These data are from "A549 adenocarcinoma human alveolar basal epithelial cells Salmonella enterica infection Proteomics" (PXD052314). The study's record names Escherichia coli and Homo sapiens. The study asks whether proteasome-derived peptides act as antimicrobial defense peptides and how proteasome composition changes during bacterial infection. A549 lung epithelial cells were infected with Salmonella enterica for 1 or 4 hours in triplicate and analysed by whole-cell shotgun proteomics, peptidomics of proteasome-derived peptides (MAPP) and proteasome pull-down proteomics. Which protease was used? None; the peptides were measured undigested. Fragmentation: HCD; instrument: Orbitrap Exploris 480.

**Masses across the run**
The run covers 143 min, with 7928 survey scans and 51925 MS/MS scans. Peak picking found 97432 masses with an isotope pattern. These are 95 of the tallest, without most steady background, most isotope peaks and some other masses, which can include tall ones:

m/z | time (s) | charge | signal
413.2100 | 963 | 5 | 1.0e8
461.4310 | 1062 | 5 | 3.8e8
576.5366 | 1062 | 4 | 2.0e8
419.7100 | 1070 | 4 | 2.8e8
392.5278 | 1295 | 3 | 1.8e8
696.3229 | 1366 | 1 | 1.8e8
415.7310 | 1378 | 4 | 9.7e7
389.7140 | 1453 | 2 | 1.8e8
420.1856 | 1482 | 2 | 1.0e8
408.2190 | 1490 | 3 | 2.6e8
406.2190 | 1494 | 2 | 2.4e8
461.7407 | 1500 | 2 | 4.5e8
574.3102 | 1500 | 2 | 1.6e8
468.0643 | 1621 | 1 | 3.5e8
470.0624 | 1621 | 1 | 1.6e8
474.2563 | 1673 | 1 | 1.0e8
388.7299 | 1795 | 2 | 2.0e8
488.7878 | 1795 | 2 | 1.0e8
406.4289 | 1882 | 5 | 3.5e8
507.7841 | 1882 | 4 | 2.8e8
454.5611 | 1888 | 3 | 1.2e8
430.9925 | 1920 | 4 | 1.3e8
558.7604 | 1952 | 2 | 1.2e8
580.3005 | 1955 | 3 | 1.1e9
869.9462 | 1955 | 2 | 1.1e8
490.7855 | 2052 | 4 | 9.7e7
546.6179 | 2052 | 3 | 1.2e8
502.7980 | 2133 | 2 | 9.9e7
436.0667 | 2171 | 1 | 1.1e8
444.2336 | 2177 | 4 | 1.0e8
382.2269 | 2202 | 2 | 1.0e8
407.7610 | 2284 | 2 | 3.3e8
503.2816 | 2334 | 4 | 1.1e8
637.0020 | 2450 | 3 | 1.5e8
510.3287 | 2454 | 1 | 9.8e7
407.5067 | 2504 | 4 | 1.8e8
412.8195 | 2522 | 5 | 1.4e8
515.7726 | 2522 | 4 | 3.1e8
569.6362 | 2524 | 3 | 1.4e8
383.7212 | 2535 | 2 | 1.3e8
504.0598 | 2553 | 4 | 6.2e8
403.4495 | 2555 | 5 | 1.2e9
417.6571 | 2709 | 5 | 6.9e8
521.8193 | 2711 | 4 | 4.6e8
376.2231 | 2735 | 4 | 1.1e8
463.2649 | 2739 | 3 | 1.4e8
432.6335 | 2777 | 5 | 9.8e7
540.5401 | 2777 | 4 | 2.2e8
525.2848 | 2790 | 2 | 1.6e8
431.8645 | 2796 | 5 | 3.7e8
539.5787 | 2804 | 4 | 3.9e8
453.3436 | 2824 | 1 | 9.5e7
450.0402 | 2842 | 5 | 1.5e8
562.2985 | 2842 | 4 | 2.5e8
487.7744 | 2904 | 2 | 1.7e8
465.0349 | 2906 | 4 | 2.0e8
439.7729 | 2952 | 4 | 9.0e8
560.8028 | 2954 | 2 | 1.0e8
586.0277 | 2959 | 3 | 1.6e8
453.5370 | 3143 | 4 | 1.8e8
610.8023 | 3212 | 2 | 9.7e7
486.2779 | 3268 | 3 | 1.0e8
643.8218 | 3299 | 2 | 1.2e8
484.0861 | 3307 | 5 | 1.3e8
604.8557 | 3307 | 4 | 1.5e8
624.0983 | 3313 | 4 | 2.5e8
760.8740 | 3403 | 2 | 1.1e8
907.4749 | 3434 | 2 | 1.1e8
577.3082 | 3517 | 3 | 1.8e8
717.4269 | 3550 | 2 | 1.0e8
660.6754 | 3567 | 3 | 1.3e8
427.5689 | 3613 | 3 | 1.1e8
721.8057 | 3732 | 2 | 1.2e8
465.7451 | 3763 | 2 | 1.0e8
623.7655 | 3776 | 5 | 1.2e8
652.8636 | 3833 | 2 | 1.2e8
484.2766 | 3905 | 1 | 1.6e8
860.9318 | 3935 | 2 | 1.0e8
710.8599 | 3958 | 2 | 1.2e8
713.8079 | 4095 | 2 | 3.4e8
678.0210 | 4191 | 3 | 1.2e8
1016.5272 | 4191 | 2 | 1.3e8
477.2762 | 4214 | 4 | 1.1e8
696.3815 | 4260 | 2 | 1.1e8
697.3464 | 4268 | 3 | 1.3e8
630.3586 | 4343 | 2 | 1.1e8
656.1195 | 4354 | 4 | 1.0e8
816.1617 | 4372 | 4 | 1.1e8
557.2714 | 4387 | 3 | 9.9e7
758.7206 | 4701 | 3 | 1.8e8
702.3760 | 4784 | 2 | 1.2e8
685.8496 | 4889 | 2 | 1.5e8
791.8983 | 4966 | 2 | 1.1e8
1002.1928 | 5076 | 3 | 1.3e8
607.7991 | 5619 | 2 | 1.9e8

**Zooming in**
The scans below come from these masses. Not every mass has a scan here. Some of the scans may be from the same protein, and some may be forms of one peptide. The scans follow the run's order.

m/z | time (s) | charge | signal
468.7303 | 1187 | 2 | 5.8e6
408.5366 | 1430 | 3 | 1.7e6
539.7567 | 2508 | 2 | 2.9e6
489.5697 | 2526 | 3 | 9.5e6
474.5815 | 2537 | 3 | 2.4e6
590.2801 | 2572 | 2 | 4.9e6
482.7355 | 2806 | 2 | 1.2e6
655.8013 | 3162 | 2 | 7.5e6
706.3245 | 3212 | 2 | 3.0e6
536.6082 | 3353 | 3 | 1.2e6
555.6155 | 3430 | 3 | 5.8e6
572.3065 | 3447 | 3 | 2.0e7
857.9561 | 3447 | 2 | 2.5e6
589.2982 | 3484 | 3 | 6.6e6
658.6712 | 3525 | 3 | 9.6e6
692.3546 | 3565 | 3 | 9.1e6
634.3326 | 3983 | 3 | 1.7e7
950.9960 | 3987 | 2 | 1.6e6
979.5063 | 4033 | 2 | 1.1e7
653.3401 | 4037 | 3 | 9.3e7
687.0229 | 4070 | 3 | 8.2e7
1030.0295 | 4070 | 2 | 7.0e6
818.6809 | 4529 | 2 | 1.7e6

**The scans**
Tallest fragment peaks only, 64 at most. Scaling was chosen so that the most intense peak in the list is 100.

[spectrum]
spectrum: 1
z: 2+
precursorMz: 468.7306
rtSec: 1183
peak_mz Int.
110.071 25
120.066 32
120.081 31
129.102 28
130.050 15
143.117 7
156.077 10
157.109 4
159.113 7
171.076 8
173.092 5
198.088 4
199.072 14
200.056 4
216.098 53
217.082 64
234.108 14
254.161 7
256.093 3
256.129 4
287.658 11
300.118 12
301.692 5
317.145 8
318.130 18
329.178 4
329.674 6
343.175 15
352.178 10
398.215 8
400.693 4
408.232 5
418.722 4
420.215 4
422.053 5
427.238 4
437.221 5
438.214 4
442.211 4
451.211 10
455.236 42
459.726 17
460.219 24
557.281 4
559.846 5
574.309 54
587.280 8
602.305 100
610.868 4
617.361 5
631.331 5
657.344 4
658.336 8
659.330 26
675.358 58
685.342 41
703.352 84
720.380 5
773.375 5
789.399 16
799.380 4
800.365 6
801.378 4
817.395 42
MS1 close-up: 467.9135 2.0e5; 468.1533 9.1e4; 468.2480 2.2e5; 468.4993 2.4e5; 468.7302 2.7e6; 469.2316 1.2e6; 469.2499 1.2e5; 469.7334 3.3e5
Annotation: 120.07: y1 +T; 234.11: y2 +N; 254.16: b2 +RP; 398.22: b4 +GS; 455.24: b5 +G; 602.31: b6 +F; 703.35: b7 +T; 352.18: b7++; 817.40: b8 +N; 216.10: y2-H2O; 217.08: y2-NH3; 317.15: y3-H2O; 318.13: y3-NH3; 437.22: b5-H2O; 438.21: b5-NH3; 685.34: b7-H2O; 343.18: b7-H2O++; 799.38: b8-H2O; 800.37: b8-NH3; 427.24: a5; 574.31: a6; 675.36: a7; 789.40: a8; 459.73: prec-H2O++; 460.22: prec-NH3++; 120.08: Imm-F
First choice: RPGSGFTNT
How sure: 99%
Lower-ranked matches: none found
Protein: Pyruvate kinase PKM (PKM, P14618)

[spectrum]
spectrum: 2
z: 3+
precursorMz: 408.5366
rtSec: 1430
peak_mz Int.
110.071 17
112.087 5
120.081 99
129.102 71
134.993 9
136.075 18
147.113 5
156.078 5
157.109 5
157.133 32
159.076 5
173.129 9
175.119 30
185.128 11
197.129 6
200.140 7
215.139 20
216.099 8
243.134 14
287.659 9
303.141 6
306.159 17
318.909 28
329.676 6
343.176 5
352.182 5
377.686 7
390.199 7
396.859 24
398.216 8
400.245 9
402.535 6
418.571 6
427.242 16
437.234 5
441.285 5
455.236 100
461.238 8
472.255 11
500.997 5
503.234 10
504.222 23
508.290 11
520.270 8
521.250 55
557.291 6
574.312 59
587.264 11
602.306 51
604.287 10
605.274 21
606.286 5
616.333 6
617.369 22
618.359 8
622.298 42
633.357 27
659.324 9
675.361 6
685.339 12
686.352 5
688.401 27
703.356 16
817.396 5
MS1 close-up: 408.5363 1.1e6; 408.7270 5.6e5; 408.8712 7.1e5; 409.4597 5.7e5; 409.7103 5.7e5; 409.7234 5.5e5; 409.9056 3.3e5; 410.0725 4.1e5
Against scan 1, this peptide measures about 287.14 Da heavier. The peaks in common include scan 1's b4, b5, b6, b7, b7++ and b8. Shifted by that mass: that scan's y2 to 521.25 (y4 here).
Annotation: 175.12: y1 +R; 306.16: y2 +M; 521.25: y4 +NT; 622.30: y5 +T; 398.22: b4; 455.24: b5 +G; 602.31: b6 +F; 703.36: b7 +T; 352.18: b7++; 817.40: b8 +N; 157.11: y1-H2O; 504.22: y4-NH3; 604.29: y5-H2O; 605.27: y5-NH3; 303.14: y5-NH3++; 685.34: b7-H2O; 343.18: b7-H2O++; 427.24: a5; 574.31: a6; 675.36: a7; 402.54: prec-H2O+++; 216.10: int. TN; 112.09: Imm-R-NH3; 120.08: Imm-F
First choice: RPGSGFTNTMR
How sure: 99%
Lower-ranked matches: none found
Protein: Pyruvate kinase PKM (PKM, P14618)

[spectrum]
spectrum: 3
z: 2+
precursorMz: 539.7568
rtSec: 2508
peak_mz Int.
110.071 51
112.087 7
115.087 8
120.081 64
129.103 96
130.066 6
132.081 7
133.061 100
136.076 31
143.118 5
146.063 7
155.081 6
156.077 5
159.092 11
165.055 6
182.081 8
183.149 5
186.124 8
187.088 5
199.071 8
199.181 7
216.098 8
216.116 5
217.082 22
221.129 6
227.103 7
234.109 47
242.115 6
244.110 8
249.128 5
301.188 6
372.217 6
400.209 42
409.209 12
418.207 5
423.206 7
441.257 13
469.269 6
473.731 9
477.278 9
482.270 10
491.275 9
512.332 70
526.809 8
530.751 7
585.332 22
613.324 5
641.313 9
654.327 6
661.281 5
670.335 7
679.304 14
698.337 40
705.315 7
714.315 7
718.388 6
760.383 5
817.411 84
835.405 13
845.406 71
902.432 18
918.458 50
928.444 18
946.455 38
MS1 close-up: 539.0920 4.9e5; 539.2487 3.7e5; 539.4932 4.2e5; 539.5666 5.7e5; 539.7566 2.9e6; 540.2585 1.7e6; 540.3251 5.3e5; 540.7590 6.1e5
Annotation: 133.06: y1 +N; 234.11: y2 +T; 679.30: y7; 835.41: y8 +R; 418.21: y8++; 244.11: b2 +GW; 400.21: b3 +R; 641.31: b6 +PGS; 698.34: b7 +G; 845.41: b8 +F; 423.21: b8++; 946.46: b9 +T; 473.73: b9++; 216.10: y2-H2O; 217.08: y2-NH3; 928.44: b9-H2O; 216.12: a2; 372.22: a3; 613.32: a6; 817.41: a8; 918.46: a9; 530.75: prec-H2O++; 155.08: int. PG; 242.12: int. PGS; 112.09: Imm-R-NH3; 120.08: Imm-F; 159.09: Imm-W
First choice: GWRPGSGFTN
How sure: 99%
Lower-ranked matches: none found
Protein: Pyruvate kinase PKM (PKM, P14618)

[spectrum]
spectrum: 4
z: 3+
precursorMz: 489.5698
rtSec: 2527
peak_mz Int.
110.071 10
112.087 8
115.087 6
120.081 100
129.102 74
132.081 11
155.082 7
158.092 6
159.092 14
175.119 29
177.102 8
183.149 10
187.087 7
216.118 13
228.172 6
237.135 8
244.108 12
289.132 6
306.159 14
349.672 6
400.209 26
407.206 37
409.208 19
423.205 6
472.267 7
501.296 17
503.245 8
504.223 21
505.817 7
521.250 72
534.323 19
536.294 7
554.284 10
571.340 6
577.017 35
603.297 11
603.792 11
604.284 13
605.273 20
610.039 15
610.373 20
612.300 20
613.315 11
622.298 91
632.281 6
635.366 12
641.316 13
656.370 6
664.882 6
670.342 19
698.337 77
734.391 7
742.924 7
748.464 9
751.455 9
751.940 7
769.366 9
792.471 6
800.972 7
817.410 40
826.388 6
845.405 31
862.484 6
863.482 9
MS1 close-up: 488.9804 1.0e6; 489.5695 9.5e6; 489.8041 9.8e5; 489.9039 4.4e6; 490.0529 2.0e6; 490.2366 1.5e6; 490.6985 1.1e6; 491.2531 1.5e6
Compared with scan 2, the neutral mass is about 243.10 Da heavier. Shared peaks include scan 2's y1, y2, y4 and y5. Moved by the same mass: that scan's b4 to 641.32 (b6 here), b5 to 698.34 (b7 here), b6 to 845.41 (b8 here).
Annotation: 175.12: y1 +R; 306.16: y2 +M; 407.21: y3 +T; 521.25: y4 +N; 622.30: y5 +T; 769.37: y6 +F; 826.39: y7 +G; 612.30: y11++; 244.11: b2 +GW; 400.21: b3 +R; 554.28: b5 +PG; 641.32: b6 +S; 698.34: b7 +G; 349.67: b7++; 845.41: b8 +F; 423.21: b8++; 158.09: y1-NH3; 289.13: y2-NH3; 503.25: y4-H2O; 504.22: y4-NH3; 604.28: y5-H2O; 605.27: y5-NH3; 603.30: y11-H2O++; 603.79: y11-NH3++; 670.34: a7; 817.41: a8; 155.08: int. PG; 112.09: Imm-R-NH3; 120.08: Imm-F; 159.09: Imm-W
First choice: GWRPGSGFTNTMR
How sure: 99%
Lower-ranked matches: none found
Protein: Pyruvate kinase PKM (PKM, P14618)

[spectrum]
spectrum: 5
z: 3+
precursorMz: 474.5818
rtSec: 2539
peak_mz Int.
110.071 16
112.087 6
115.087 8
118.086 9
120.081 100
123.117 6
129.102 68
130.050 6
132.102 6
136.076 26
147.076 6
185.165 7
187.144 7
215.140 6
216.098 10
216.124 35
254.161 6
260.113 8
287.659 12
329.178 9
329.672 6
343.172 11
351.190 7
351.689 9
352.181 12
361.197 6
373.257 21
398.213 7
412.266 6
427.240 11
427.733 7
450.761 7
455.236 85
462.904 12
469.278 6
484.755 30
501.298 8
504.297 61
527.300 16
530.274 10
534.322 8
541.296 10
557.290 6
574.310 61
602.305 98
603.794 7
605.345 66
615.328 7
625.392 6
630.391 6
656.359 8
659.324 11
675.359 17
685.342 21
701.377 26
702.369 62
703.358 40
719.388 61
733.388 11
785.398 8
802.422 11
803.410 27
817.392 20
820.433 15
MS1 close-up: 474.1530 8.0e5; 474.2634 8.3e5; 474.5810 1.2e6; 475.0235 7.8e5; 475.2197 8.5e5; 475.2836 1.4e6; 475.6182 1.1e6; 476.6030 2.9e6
Compared with scan 2, the neutral mass is about 198.14 Da heavier. Shared peaks include scan 2's b4, b5, b6, b7, b7++ and b8. Shifted by that mass: that scan's y1 to 373.26 (y3 here), y2 to 504.30 (y4 here), y4 to 719.39 (y6 here), y5 to 820.43 (y7 here).
Annotation: 118.09: y1 +V; 373.26: y3 +RV; 504.30: y4 +M; 605.35: y5 +T; 719.39: y6 +N; 820.43: y7 +T; 254.16: b2 +RP; 398.21: b4 +GS; 455.24: b5 +G; 602.31: b6 +F; 703.36: b7 +T; 352.18: b7++; 817.39: b8 +N; 701.38: y6-H2O; 351.19: y6-H2O++; 802.42: y7-H2O; 803.41: y7-NH3; 685.34: b7-H2O; 343.17: b7-H2O++; 427.24: a5; 574.31: a6; 675.36: a7; 216.10: int. TN; 112.09: Imm-R-NH3; 120.08: Imm-F
First choice: RPGSGFTNTMRVV
How sure: 99%
Lower-ranked matches: none found
Protein: Pyruvate kinase PKM (PKM, P14618)

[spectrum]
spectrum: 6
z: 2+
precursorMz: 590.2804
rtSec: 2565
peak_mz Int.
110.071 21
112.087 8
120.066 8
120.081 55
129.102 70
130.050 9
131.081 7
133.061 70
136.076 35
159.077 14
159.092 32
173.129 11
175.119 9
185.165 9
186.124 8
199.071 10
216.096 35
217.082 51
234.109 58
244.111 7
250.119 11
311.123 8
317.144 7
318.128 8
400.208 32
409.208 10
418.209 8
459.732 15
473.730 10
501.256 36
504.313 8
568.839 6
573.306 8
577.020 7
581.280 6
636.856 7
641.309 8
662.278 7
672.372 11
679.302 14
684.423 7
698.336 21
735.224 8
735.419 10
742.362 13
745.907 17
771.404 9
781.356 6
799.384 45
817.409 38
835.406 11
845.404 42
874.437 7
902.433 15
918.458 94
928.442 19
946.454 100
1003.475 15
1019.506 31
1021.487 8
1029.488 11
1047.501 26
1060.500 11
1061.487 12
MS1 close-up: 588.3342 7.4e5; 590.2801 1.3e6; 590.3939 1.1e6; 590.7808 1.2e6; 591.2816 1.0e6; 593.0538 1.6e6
Against scan 3, this peptide measures about 101.05 Da heavier. Recurring here: scan 3's y1, y2, y7, y8 and y8++. Moved by the same mass, divided by the ion's charge: that scan's b3 to 501.26 (b4 here), b6 to 742.36 (b7 here), b7 to 799.38 (b8 here), b8 to 946.45 (b9 here), b8++ to 473.73 (b9++ here).
Annotation: 133.06: y1 +N; 234.11: y2 +T; 679.30: y7; 835.41: y8 +R; 418.21: y8++; 1021.49: y9 +W; 159.08: b2 +TG; 501.26: b4 +WR; 742.36: b7 +PGS; 799.38: b8 +G; 946.45: b9 +F; 473.73: b9++; 1047.50: b10 +T; 216.10: y2-H2O; 217.08: y2-NH3; 662.28: y7-NH3; 1003.48: y9-H2O; 1060.50: y10-H2O; 1061.49: y10-NH3; 928.44: b9-H2O; 1029.49: b10-H2O; 131.08: a2; 918.46: a9; 1019.51: a10; 581.28: prec-H2O++; 400.21: int. GWR; 112.09: Imm-R-NH3; 120.08: Imm-F; 159.09: Imm-W
First choice: TGWRPGSGFTN
How sure: 99%
Lower-ranked matches: none found
Protein: Pyruvate kinase PKM (PKM, P14618)

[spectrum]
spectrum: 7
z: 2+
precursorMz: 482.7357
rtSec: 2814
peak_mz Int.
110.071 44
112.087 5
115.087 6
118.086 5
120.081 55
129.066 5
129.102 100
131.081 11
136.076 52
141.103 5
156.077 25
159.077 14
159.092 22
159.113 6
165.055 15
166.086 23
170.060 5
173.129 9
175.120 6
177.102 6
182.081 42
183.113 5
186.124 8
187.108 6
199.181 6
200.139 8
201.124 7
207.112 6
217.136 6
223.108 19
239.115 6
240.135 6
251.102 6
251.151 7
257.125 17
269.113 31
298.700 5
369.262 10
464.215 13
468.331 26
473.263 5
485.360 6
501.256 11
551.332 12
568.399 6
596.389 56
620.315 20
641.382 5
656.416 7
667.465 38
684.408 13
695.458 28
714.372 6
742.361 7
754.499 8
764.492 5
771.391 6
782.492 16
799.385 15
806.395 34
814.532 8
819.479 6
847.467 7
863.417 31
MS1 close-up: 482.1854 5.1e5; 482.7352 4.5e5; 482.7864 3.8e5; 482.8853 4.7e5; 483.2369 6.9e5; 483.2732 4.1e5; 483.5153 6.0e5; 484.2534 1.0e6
Relative to scan 6, this peptide measures about 215.09 Da lighter. The peaks in common include that scan's b2, b4, b7 and b8. Shifted by that mass: that scan's y7 to 464.22 (y5 here), y8 to 620.32 (y6 here), y9 to 806.40 (y7 here).
Annotation: 166.09: y1 +F; 223.11: y2 +G; 464.22: y5 +PGS; 620.32: y6 +R; 806.40: y7 +W; 863.42: y8 +G; 159.08: b2 +TG; 501.26: b4 +WR; 742.36: b7 +PGS; 799.39: b8 +G; 131.08: a2; 473.26: a4; 714.37: a7; 771.39: a8; 112.09: Imm-R-NH3; 120.08: Imm-F; 159.09: Imm-W
First choice: TGWRPGSGF
How sure: 99%
Lower-ranked matches: none found
Protein: Pyruvate kinase PKM (PKM, P14618)

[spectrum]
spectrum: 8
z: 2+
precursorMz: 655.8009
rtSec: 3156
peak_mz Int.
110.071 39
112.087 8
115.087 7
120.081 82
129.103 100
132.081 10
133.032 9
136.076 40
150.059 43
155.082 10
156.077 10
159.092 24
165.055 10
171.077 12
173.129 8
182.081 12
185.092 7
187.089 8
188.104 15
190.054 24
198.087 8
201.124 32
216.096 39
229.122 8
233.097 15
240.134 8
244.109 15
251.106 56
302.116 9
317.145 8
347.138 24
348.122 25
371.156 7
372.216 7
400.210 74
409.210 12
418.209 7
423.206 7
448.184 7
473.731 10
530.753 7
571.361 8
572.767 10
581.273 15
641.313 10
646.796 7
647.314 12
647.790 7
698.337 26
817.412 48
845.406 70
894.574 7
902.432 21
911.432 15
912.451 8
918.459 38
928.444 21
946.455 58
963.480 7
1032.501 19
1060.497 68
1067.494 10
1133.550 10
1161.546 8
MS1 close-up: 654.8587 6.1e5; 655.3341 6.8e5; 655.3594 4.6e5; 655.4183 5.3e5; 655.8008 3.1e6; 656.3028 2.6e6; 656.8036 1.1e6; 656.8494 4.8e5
Compared with scan 4, this peptide measures about 156.10 Da lighter. The peaks in common include scan 4's b2, b3, b6, b7, b8 and b8++. Shifted by that mass: that scan's y2 to 150.06 (y1 here), y3 to 251.11 (y2 here).
Annotation: 150.06: y1 +M; 251.11: y2 +T; 1067.49: y10; 244.11: b2 +GW; 400.21: b3 +R; 641.31: b6 +PGS; 698.34: b7 +G; 845.41: b8 +F; 423.21: b8++; 946.46: b9 +T; 473.73: b9++; 1060.50: b10 +N; 530.75: b10++; 1161.55: b11 +T; 581.27: b11++; 233.10: y2-H2O; 347.14: y3-H2O; 348.12: y3-NH3; 448.18: y4-H2O; 928.44: b9-H2O; 572.77: b11-NH3++; 372.22: a3; 817.41: a8; 918.46: a9; 1032.50: a10; 1133.55: a11; 646.80: prec-H2O++; 155.08: int. PG; 317.15: int. TNT; 112.09: Imm-R-NH3; 120.08: Imm-F; 159.09: Imm-W
First choice: GWRPGSGFTNTM
How sure: 99%
Lower-ranked matches: none found
Protein: Pyruvate kinase PKM (PKM, P14618)

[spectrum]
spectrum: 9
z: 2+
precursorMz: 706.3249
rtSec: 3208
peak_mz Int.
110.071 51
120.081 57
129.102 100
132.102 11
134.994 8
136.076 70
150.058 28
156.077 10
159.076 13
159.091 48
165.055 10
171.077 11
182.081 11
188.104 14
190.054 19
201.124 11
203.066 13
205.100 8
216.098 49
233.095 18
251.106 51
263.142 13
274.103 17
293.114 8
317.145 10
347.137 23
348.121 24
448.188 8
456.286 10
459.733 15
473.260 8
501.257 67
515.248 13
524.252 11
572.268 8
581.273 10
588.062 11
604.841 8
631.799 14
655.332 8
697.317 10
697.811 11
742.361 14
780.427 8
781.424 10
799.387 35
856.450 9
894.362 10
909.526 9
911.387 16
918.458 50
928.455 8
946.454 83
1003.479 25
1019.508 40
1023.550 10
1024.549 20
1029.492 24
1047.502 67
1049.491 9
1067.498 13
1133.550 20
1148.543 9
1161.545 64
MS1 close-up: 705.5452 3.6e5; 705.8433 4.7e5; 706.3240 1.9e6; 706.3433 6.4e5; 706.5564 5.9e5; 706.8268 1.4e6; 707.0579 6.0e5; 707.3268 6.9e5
Relative to scan 8, the neutral mass is about 101.05 Da heavier. Shared peaks include scan 8's y1, y2 and y10. Shifted by that mass: scan 8's b3 to 501.26 (b4 here), b6 to 742.36 (b7 here), b7 to 799.39 (b8 here), b8 to 946.45 (b9 here), b9 to 1047.50 (b10 here).
Annotation: 150.06: y1 +M; 251.11: y2 +T; 911.39: y9; 1067.50: y10 +R; 159.08: b2 +TG; 501.26: b4 +WR; 655.33: b6 +PG; 742.36: b7 +S; 799.39: b8 +G; 946.45: b9 +F; 1047.50: b10 +T; 524.25: b10++; 1161.55: b11 +N; 581.27: b11++; 631.80: b12++ +T; 233.10: y2-H2O; 347.14: y3-H2O; 348.12: y3-NH3; 448.19: y4-H2O; 894.36: y9-NH3; 1049.49: y10-H2O; 1029.49: b10-H2O; 515.25: b10-H2O++; 572.27: b11-H2O++; 473.26: a4; 918.46: a9; 1019.51: a10; 1133.55: a11; 697.32: prec-H2O++; 697.81: prec-NH3++; 188.10: int. TN-CO; 216.10: int. TN; 317.15: int. TNT; 120.08: Imm-F; 159.09: Imm-W
First choice: TGWRPGSGFTNTM
How sure: 99%
Lower-ranked matches: none found
Protein: Pyruvate kinase PKM (PKM, P14618)

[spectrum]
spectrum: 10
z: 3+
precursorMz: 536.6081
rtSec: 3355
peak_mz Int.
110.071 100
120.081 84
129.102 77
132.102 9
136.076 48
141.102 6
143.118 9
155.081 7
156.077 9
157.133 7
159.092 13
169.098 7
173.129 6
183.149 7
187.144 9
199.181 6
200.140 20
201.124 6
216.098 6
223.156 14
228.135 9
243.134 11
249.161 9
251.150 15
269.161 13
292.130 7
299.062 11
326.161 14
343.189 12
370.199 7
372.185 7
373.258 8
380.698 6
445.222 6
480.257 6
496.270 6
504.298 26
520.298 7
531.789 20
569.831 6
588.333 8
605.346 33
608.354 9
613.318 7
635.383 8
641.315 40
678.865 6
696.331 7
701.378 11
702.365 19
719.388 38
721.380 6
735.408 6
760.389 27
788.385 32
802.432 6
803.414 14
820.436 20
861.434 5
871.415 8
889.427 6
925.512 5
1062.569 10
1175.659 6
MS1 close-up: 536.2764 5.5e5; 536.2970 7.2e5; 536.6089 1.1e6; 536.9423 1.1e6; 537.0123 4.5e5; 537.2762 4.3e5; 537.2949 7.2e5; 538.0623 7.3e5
Compared with scan 5, the neutral mass is about 186.08 Da heavier. Shared peaks include that scan's y3, y4, y5, y6 and y7. Moved by the same mass, divided by the ion's charge: that scan's b5 to 641.32 (b6 here), b6 to 788.39 (b7 here), b7 to 889.43 (b8 here), b7++ to 445.22 (b8++ here).
Annotation: 373.26: y3 +RVV; 504.30: y4 +M; 605.35: y5 +T; 719.39: y6 +N; 820.44: y7 +T; 343.19: b2 +WR; 641.32: b6; 788.39: b7 +F; 889.43: b8 +T; 445.22: b8++; 696.33: b12++; 701.38: y6-H2O; 702.37: y6-NH3; 802.43: y7-H2O; 803.41: y7-NH3; 326.16: b2-NH3; 871.42: b8-H2O; 613.32: a6; 760.39: a7; 861.43: a8; 155.08: int. PG; 216.10: int. TN; 292.13: int. SGF; 120.08: Imm-F; 159.09: Imm-W
First choice: WRPGSGFTNTMRVV
How sure: 99%
Lower-ranked matches: none found
Protein: Pyruvate kinase PKM (PKM, P14618)

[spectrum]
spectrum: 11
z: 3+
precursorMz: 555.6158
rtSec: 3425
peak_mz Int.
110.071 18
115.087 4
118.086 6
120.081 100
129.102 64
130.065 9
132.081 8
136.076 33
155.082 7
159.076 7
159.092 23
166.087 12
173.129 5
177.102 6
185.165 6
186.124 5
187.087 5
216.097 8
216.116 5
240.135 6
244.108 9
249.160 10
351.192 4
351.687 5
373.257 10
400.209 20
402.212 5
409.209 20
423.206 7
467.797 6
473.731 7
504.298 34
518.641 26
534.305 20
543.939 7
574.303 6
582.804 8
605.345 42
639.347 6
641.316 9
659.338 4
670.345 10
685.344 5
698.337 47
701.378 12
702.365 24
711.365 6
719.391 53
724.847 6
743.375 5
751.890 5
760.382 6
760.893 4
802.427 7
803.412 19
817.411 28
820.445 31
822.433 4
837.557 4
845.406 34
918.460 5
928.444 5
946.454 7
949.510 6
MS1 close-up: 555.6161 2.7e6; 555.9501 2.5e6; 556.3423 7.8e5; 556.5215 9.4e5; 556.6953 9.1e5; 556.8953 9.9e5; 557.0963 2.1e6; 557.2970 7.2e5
Compared with scan 10, the neutral mass is about 57.02 Da heavier. Recurring here: scan 10's y3, y4, y5 and y6. Shifted by that mass, divided by the ion's charge: that scan's b2 to 400.21 (b3 here), b6 to 698.34 (b7 here), b7 to 845.41 (b8 here), b8 to 946.45 (b9 here), b8++ to 473.73 (b9++ here).
Annotation: 118.09: y1 +V; 373.26: y3 +RV; 504.30: y4 +M; 605.35: y5 +T; 719.39: y6 +N; 711.37: y13++; 244.11: b2 +GW; 400.21: b3 +R; 641.32: b6 +PGS; 698.34: b7 +G; 845.41: b8 +F; 423.21: b8++; 946.45: b9 +T; 473.73: b9++; 724.85: b13++; 701.38: y6-H2O; 702.37: y6-NH3; 351.19: y6-H2O++; 351.69: y6-NH3++; 802.43: y7-H2O; 803.41: y7-NH3; 402.21: y7-NH3++; 928.44: b9-H2O; 216.12: a2; 670.35: a7; 817.41: a8; 918.46: a9; 155.08: int. PG; 216.10: int. TN; 120.08: Imm-F; 159.09: Imm-W
First choice: GWRPGSGFTNTMRVV
How sure: 99%
Lower-ranked matches: none found
Protein: Pyruvate kinase PKM (PKM, P14618)

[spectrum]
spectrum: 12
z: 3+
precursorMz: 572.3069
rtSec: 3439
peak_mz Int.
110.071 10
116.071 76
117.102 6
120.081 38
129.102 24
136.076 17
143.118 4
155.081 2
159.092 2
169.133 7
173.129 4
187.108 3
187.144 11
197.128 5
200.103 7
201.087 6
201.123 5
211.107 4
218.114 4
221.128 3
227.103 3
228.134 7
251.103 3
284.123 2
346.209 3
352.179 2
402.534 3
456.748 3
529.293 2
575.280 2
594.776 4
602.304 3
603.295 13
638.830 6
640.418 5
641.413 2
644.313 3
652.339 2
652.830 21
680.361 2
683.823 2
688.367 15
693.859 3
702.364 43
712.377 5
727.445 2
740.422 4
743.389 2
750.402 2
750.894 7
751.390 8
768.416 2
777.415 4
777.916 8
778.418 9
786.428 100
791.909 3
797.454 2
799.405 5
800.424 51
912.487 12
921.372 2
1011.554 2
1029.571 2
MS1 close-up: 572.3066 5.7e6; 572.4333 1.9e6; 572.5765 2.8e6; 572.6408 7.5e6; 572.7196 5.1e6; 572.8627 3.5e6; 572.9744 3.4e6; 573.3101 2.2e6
Annotation: 116.07: y1 +P; 602.30: b6; 352.18: b7++ +T; 603.30: b11++; 652.83: b12++ +V; 702.36: b13++ +V; 750.89: b14++ +P; 800.42: b15++ +V; 197.13: y2-H2O; 594.78: b11-NH3++; 644.31: b12-NH3++; 791.91: b15-NH3++; 155.08: int. PG; 120.08: Imm-F; 751.39: b14++ isotope
First choice: RPGSGFTNTMRVVPVP
How sure: 98%
Lower-ranked matches: none found
Protein: Pyruvate kinase PKM (PKM, P14618)

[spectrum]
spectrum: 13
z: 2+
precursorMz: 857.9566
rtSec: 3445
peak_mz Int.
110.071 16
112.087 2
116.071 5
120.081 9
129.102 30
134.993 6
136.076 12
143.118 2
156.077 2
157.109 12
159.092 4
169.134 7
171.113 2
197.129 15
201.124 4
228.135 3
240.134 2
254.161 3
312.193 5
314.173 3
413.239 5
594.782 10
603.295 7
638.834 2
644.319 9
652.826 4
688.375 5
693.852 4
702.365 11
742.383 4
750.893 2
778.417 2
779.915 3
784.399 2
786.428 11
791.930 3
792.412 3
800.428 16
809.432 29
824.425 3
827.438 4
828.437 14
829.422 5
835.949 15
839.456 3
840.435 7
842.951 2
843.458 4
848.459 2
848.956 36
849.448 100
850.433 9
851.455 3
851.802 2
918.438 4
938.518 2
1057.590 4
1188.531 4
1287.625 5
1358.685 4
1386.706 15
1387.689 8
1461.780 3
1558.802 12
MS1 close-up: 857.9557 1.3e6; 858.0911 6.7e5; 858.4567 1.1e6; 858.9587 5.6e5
Same neutral mass as scan 12, in a different charge state and at about the same time. Shared peaks include scan 12's b11++, b12++, b13++, b14++, b15++ and y1.
Annotation: 116.07: y1 +P; 312.19: y3 +PV; 1558.80: y15; 779.92: y15++; 254.16: b2 +RP; 918.44: b9; 603.30: b11++ +MR; 652.83: b12++ +V; 702.37: b13++ +V; 750.89: b14++ +P; 800.43: b15++ +V; 197.13: y2-H2O; 1387.69: y13-NH3; 594.78: b11-NH3++; 1287.63: b12-NH3; 644.32: b12-NH3++; 1386.71: b13-NH3; 693.85: b13-NH3++; 742.38: b14-NH3++; 848.96: prec-H2O++; 849.45: prec-NH3++; 112.09: Imm-R-NH3; 120.08: Imm-F
First choice: RPGSGFTNTMRVVPVP
How sure: 99%
Lower-ranked matches: none found
Protein: Pyruvate kinase PKM (PKM, P14618)

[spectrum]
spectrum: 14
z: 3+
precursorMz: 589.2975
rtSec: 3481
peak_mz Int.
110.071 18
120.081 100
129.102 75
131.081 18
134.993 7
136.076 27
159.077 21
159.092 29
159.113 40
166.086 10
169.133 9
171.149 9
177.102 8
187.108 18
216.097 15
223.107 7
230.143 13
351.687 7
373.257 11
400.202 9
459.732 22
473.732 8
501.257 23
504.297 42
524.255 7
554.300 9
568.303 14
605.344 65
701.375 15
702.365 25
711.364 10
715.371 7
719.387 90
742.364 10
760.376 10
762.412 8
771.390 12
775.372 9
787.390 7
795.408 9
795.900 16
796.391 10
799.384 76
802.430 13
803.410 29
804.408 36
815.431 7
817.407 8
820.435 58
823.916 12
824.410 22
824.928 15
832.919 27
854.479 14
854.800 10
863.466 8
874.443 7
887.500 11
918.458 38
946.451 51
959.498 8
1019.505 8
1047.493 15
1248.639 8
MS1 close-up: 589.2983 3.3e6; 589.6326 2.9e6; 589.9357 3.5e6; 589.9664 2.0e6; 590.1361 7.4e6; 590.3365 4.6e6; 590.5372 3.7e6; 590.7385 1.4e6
Compared with scan 11, the neutral mass is about 101.05 Da heavier. Recurring here: scan 11's y3, y4, y5, y6 and y13++. Shifted by that mass, divided by the ion's charge: that scan's b3 to 501.26 (b4 here), b6 to 742.36 (b7 here), b7 to 799.38 (b8 here), b8 to 946.45 (b9 here), b8++ to 473.73 (b9++ here).
Annotation: 373.26: y3 +RVV; 504.30: y4 +M; 605.34: y5 +T; 719.39: y6 +N; 820.44: y7 +T; 711.36: y13++; 804.41: y14++ +W; 832.92: y15++ +G; 159.08: b2 +TG; 501.26: b4 +WR; 742.36: b7 +PGS; 799.38: b8 +G; 946.45: b9 +F; 473.73: b9++; 1047.49: b10 +T; 524.26: b10++; 775.37: b14++; 701.38: y6-H2O; 702.37: y6-NH3; 351.69: y6-NH3++; 802.43: y7-H2O; 803.41: y7-NH3; 795.41: y14-H2O++; 795.90: y14-NH3++; 823.92: y15-H2O++; 824.41: y15-NH3++; 131.08: a2; 771.39: a8; 918.46: a9; 1019.51: a10; 216.10: int. TN; 120.08: Imm-F; 159.09: Imm-W
First choice: TGWRPGSGFTNTMRVV
How sure: 99%
Lower-ranked matches: none found
Protein: Pyruvate kinase PKM (PKM, P14618)

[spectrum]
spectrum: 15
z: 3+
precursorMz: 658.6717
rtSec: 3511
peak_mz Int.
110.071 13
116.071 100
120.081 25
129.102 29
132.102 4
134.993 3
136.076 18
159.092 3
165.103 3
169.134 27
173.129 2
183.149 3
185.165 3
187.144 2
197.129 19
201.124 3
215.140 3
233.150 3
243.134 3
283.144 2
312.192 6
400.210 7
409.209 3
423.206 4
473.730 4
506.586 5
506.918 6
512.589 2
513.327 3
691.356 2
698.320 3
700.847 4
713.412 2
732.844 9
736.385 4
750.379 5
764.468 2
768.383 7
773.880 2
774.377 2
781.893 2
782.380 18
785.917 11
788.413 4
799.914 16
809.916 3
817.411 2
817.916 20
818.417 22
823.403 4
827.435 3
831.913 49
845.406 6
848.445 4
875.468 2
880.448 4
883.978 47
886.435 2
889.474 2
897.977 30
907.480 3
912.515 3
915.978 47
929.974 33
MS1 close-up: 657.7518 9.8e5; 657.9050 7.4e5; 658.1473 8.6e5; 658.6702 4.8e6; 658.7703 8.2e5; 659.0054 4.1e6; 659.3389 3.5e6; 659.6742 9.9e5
Compared with scan 12, the neutral mass is about 259.09 Da heavier. Shared peaks include that scan's y1. Moved by the same mass, divided by the ion's charge: that scan's b11++ to 732.84 (b13++ here), b12++ to 782.38 (b14++ here), b13++ to 831.91 (b15++ here), b14++ to 880.45 (b16++ here), b15++ to 929.97 (b17++ here).
Annotation: 116.07: y1 +P; 215.14: y2 +V; 312.19: y3 +P; 400.21: b3 +GWR; 845.41: b8; 423.21: b8++; 473.73: b9++ +T; 732.84: b13++; 782.38: b14++ +V; 831.91: b15++ +V; 880.45: b16++ +P; 929.97: b17++ +V; 197.13: y2-H2O; 823.40: b15-NH3++; 817.41: a8; 120.08: Imm-F; 159.09: Imm-W
First choice: GWRPGSGFTNTM[Oxidation]RVVPVP
How sure: 90%
Lower-ranked matches: none found
Protein: Pyruvate kinase PKM (PKM, P14618)

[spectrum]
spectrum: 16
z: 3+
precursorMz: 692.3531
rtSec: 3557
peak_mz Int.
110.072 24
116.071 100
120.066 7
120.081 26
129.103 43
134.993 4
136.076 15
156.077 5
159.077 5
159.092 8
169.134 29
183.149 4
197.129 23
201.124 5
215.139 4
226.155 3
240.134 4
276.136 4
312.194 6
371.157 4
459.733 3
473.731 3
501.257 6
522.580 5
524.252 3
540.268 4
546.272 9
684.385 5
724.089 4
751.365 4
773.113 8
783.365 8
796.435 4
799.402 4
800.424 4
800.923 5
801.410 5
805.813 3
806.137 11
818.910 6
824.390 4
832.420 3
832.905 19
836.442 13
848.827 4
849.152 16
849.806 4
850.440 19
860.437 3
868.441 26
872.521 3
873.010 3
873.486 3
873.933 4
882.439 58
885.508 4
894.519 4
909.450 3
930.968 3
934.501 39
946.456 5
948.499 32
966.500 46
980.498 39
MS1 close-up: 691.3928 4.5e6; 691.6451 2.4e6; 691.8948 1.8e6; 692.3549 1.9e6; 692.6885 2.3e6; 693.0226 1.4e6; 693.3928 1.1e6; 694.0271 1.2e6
Relative to scan 15, the neutral mass is about 101.04 Da heavier. Recurring here: scan 15's y1, y2 and y3. Moved by the same mass, divided by the ion's charge: scan 15's b3 to 501.26 (b4 here), b8 to 946.46 (b9 here), b8++ to 473.73 (b9++ here), b9++ to 524.25 (b10++ here), b13++ to 783.37 (b14++ here).
Annotation: 116.07: y1 +P; 215.14: y2 +V; 312.19: y3 +P; 159.08: b2 +TG; 501.26: b4 +WR; 946.46: b9; 473.73: b9++; 524.25: b10++ +T; 783.37: b14++; 832.91: b15++ +V; 882.44: b16++ +V; 930.97: b17++ +P; 980.50: b18++ +V; 197.13: y2-H2O; 796.44: y7-NH3; 824.39: b15-NH3++; 120.08: Imm-F; 159.09: Imm-W
First choice: TGWRPGSGFTNTM[Oxidation]RVVPVP
How sure: 99%
Lower-ranked matches: none found
Protein: Pyruvate kinase PKM (PKM, P14618)

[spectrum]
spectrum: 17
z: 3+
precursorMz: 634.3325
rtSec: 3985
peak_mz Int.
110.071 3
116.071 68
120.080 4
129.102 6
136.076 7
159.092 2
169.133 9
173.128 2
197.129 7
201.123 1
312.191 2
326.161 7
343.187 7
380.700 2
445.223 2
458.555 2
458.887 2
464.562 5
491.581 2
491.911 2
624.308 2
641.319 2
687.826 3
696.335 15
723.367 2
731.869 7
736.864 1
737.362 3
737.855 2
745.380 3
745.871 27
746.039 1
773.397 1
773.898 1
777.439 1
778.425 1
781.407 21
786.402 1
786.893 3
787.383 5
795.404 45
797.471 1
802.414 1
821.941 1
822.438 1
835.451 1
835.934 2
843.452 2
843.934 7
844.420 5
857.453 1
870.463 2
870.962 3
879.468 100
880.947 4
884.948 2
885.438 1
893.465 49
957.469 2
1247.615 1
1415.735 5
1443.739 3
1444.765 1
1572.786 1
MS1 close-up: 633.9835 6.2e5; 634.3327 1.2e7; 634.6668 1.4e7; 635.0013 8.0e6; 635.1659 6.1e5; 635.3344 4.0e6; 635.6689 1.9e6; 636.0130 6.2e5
Against scan 12, this peptide measures about 186.08 Da heavier. The peaks in common include that scan's y1. Shifted by that mass, divided by the ion's charge: scan 12's b7++ to 445.22 (b8++ here), b11++ to 696.34 (b12++ here), b12++ to 745.87 (b13++ here), b13++ to 795.40 (b14++ here), b14++ to 843.93 (b15++ here).
Annotation: 116.07: y1 +P; 312.19: y3 +PV; 797.47: y7; 343.19: b2 +WR; 641.32: b6; 445.22: b8++ +FT; 696.34: b12++; 745.87: b13++ +V; 795.40: b14++ +V; 843.93: b15++ +P; 893.47: b16++ +V; 197.13: y2-H2O; 1443.74: y14-H2O; 326.16: b2-NH3; 687.83: b12-NH3++; 736.86: b13-H2O++; 737.36: b13-NH3++; 1572.79: b14-NH3; 786.40: b14-H2O++; 786.89: b14-NH3++; 884.95: b16-NH3++; 120.08: Imm-F; 159.09: Imm-W
First choice: WRPGSGFTNTMRVVPVP
How sure: 99%
Lower-ranked matches: none found
Protein: Pyruvate kinase PKM (PKM, P14618)

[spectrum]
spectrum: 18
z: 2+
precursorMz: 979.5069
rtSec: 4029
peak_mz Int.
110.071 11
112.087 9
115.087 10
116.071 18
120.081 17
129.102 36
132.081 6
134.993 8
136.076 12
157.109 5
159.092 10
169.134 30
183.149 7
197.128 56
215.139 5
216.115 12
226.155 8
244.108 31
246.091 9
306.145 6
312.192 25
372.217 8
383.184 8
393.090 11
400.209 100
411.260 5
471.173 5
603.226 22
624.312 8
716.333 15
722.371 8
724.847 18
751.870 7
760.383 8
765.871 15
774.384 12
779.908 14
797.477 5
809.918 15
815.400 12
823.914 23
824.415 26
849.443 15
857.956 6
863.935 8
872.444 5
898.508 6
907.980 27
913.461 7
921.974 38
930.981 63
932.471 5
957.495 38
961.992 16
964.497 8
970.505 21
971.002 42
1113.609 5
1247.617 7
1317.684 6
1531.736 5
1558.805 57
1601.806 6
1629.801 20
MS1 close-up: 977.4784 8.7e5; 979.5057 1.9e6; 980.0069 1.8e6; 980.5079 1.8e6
Compared with scan 15, the neutral mass is about 15.99 Da lighter. Recurring here: that scan's b3, y1, y2 and y3. Shifted by that mass, divided by the ion's charge: that scan's b13++ to 724.85, b14++ to 774.38, b15++ to 823.91, b16++ to 872.44, b17++ to 921.97.
Annotation: 116.07: y1 +P; 215.14: y2 +V; 312.19: y3 +P; 411.26: y4 +V; 797.48: y7 +MRV; 1113.61: y10 +TNT; 1558.81: y15; 779.91: y15++; 857.96: y16++ +R; 244.11: b2 +GW; 400.21: b3 +R; 724.85: b13++; 774.38: b14++ +V; 823.91: b15++ +V; 872.44: b16++ +P; 921.97: b17++ +V; 197.13: y2-H2O; 722.37: y14-H2O++; 849.44: y16-NH3++; 383.18: b3-NH3; 716.33: b13-NH3++; 765.87: b14-NH3++; 1629.80: b15-NH3; 815.40: b15-NH3++; 863.94: b16-NH3++; 913.46: b17-NH3++; 216.12: a2; 372.22: a3; 970.51: prec-H2O++; 971.00: prec-NH3++; 306.15: int. GFT; 112.09: Imm-R-NH3; 120.08: Imm-F; 159.09: Imm-W; 824.42: b15++ isotope
First choice: GWRPGSGFTNTMRVVPVP
How sure: 99%
Lower-ranked matches: none found
Protein: Pyruvate kinase PKM (PKM, P14618)

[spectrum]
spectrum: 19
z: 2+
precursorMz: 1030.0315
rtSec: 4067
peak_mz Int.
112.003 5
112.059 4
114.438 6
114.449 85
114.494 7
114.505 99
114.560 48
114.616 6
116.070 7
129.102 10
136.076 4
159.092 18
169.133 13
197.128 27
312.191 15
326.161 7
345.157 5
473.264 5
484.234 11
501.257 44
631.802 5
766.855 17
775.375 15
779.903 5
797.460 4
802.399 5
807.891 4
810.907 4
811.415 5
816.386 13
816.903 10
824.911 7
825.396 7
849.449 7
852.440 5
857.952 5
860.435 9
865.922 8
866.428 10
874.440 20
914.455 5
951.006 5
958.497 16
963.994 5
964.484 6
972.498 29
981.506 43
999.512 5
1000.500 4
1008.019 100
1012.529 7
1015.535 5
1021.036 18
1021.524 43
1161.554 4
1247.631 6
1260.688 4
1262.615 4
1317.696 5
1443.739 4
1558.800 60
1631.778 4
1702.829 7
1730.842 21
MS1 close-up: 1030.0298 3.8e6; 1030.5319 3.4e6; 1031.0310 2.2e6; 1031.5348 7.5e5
Compared with scan 16, this peptide measures about 15.99 Da lighter. The peaks in common include scan 16's b4, y1 and y3. Shifted by that mass, divided by the ion's charge: that scan's b14++ to 775.38, b15++ to 824.91, b16++ to 874.44, b18++ to 972.50.
Annotation: 116.07: y1 +P; 312.19: y3 +PV; 797.46: y7; 1260.69: y11; 1317.70: y12 +G; 1558.80: y15 +PGS; 779.90: y15++; 857.95: y16++ +R; 951.01: y17++ +W; 345.16: b3 +TGW; 501.26: b4 +R; 1161.55: b11; 1262.62: b12 +T; 631.80: b12++; 775.38: b14++ +MR; 824.91: b15++ +V; 874.44: b16++ +V; 972.50: b18++ +PV; 197.13: y2-H2O; 1443.74: y14-H2O; 849.45: y16-NH3++; 484.23: b4-NH3; 766.86: b14-NH3++; 1631.78: b15-NH3; 816.39: b15-NH3++; 1730.84: b16-NH3; 865.92: b16-NH3++; 914.46: b17-NH3++; 963.99: b18-NH3++; 473.26: a4; 1021.04: prec-H2O++; 1021.52: prec-NH3++; 159.09: Imm-W; 866.43: b16-NH3++ isotope
First choice: TGWRPGSGFTNTMRVVPVP
How sure: 99%
Lower-ranked matches: none found
Protein: Pyruvate kinase PKM (PKM, P14618)

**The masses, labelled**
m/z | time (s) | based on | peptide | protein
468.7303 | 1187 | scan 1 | RPGSGFTNT | PKM
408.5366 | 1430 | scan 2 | RPGSGFTNTMR | PKM
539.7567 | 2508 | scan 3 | GWRPGSGFTN | PKM
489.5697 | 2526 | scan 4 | GWRPGSGFTNTMR | PKM
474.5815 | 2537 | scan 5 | RPGSGFTNTMRVV | PKM
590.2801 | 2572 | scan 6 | TGWRPGSGFTN | PKM
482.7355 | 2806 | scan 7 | TGWRPGSGF | PKM
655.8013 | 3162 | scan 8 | GWRPGSGFTNTM | PKM
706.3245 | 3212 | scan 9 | TGWRPGSGFTNTM | PKM
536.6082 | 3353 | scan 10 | WRPGSGFTNTMRVV | PKM
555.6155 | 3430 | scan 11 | GWRPGSGFTNTMRVV | PKM
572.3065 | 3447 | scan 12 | RPGSGFTNTMRVVPVP | PKM
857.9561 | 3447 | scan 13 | RPGSGFTNTMRVVPVP | PKM
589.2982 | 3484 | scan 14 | TGWRPGSGFTNTMRVV | PKM
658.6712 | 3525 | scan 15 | GWRPGSGFTNTM[Oxidation]RVVPVP | PKM
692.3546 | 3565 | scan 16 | TGWRPGSGFTNTM[Oxidation]RVVPVP | PKM
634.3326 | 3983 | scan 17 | WRPGSGFTNTMRVVPVP | PKM
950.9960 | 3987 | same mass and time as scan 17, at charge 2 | WRPGSGFTNTMRVVPVP | PKM
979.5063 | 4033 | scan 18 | GWRPGSGFTNTMRVVPVP | PKM
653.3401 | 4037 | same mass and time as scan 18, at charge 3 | GWRPGSGFTNTMRVVPVP | PKM
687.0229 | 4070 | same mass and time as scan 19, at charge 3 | TGWRPGSGFTNTMRVVPVP | PKM
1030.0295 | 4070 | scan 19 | TGWRPGSGFTNTMRVVPVP | PKM
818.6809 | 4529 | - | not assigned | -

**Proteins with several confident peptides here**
- Scans 1, 2, 3, 4, 5, 6, 7, 8, 9, 10, 11, 12, 13, 14, 15, 16, 17, 18 and 19: 16 peptides of Pyruvate kinase PKM (PKM, P14618). These scans cover residues 513-531 of its 531 residues.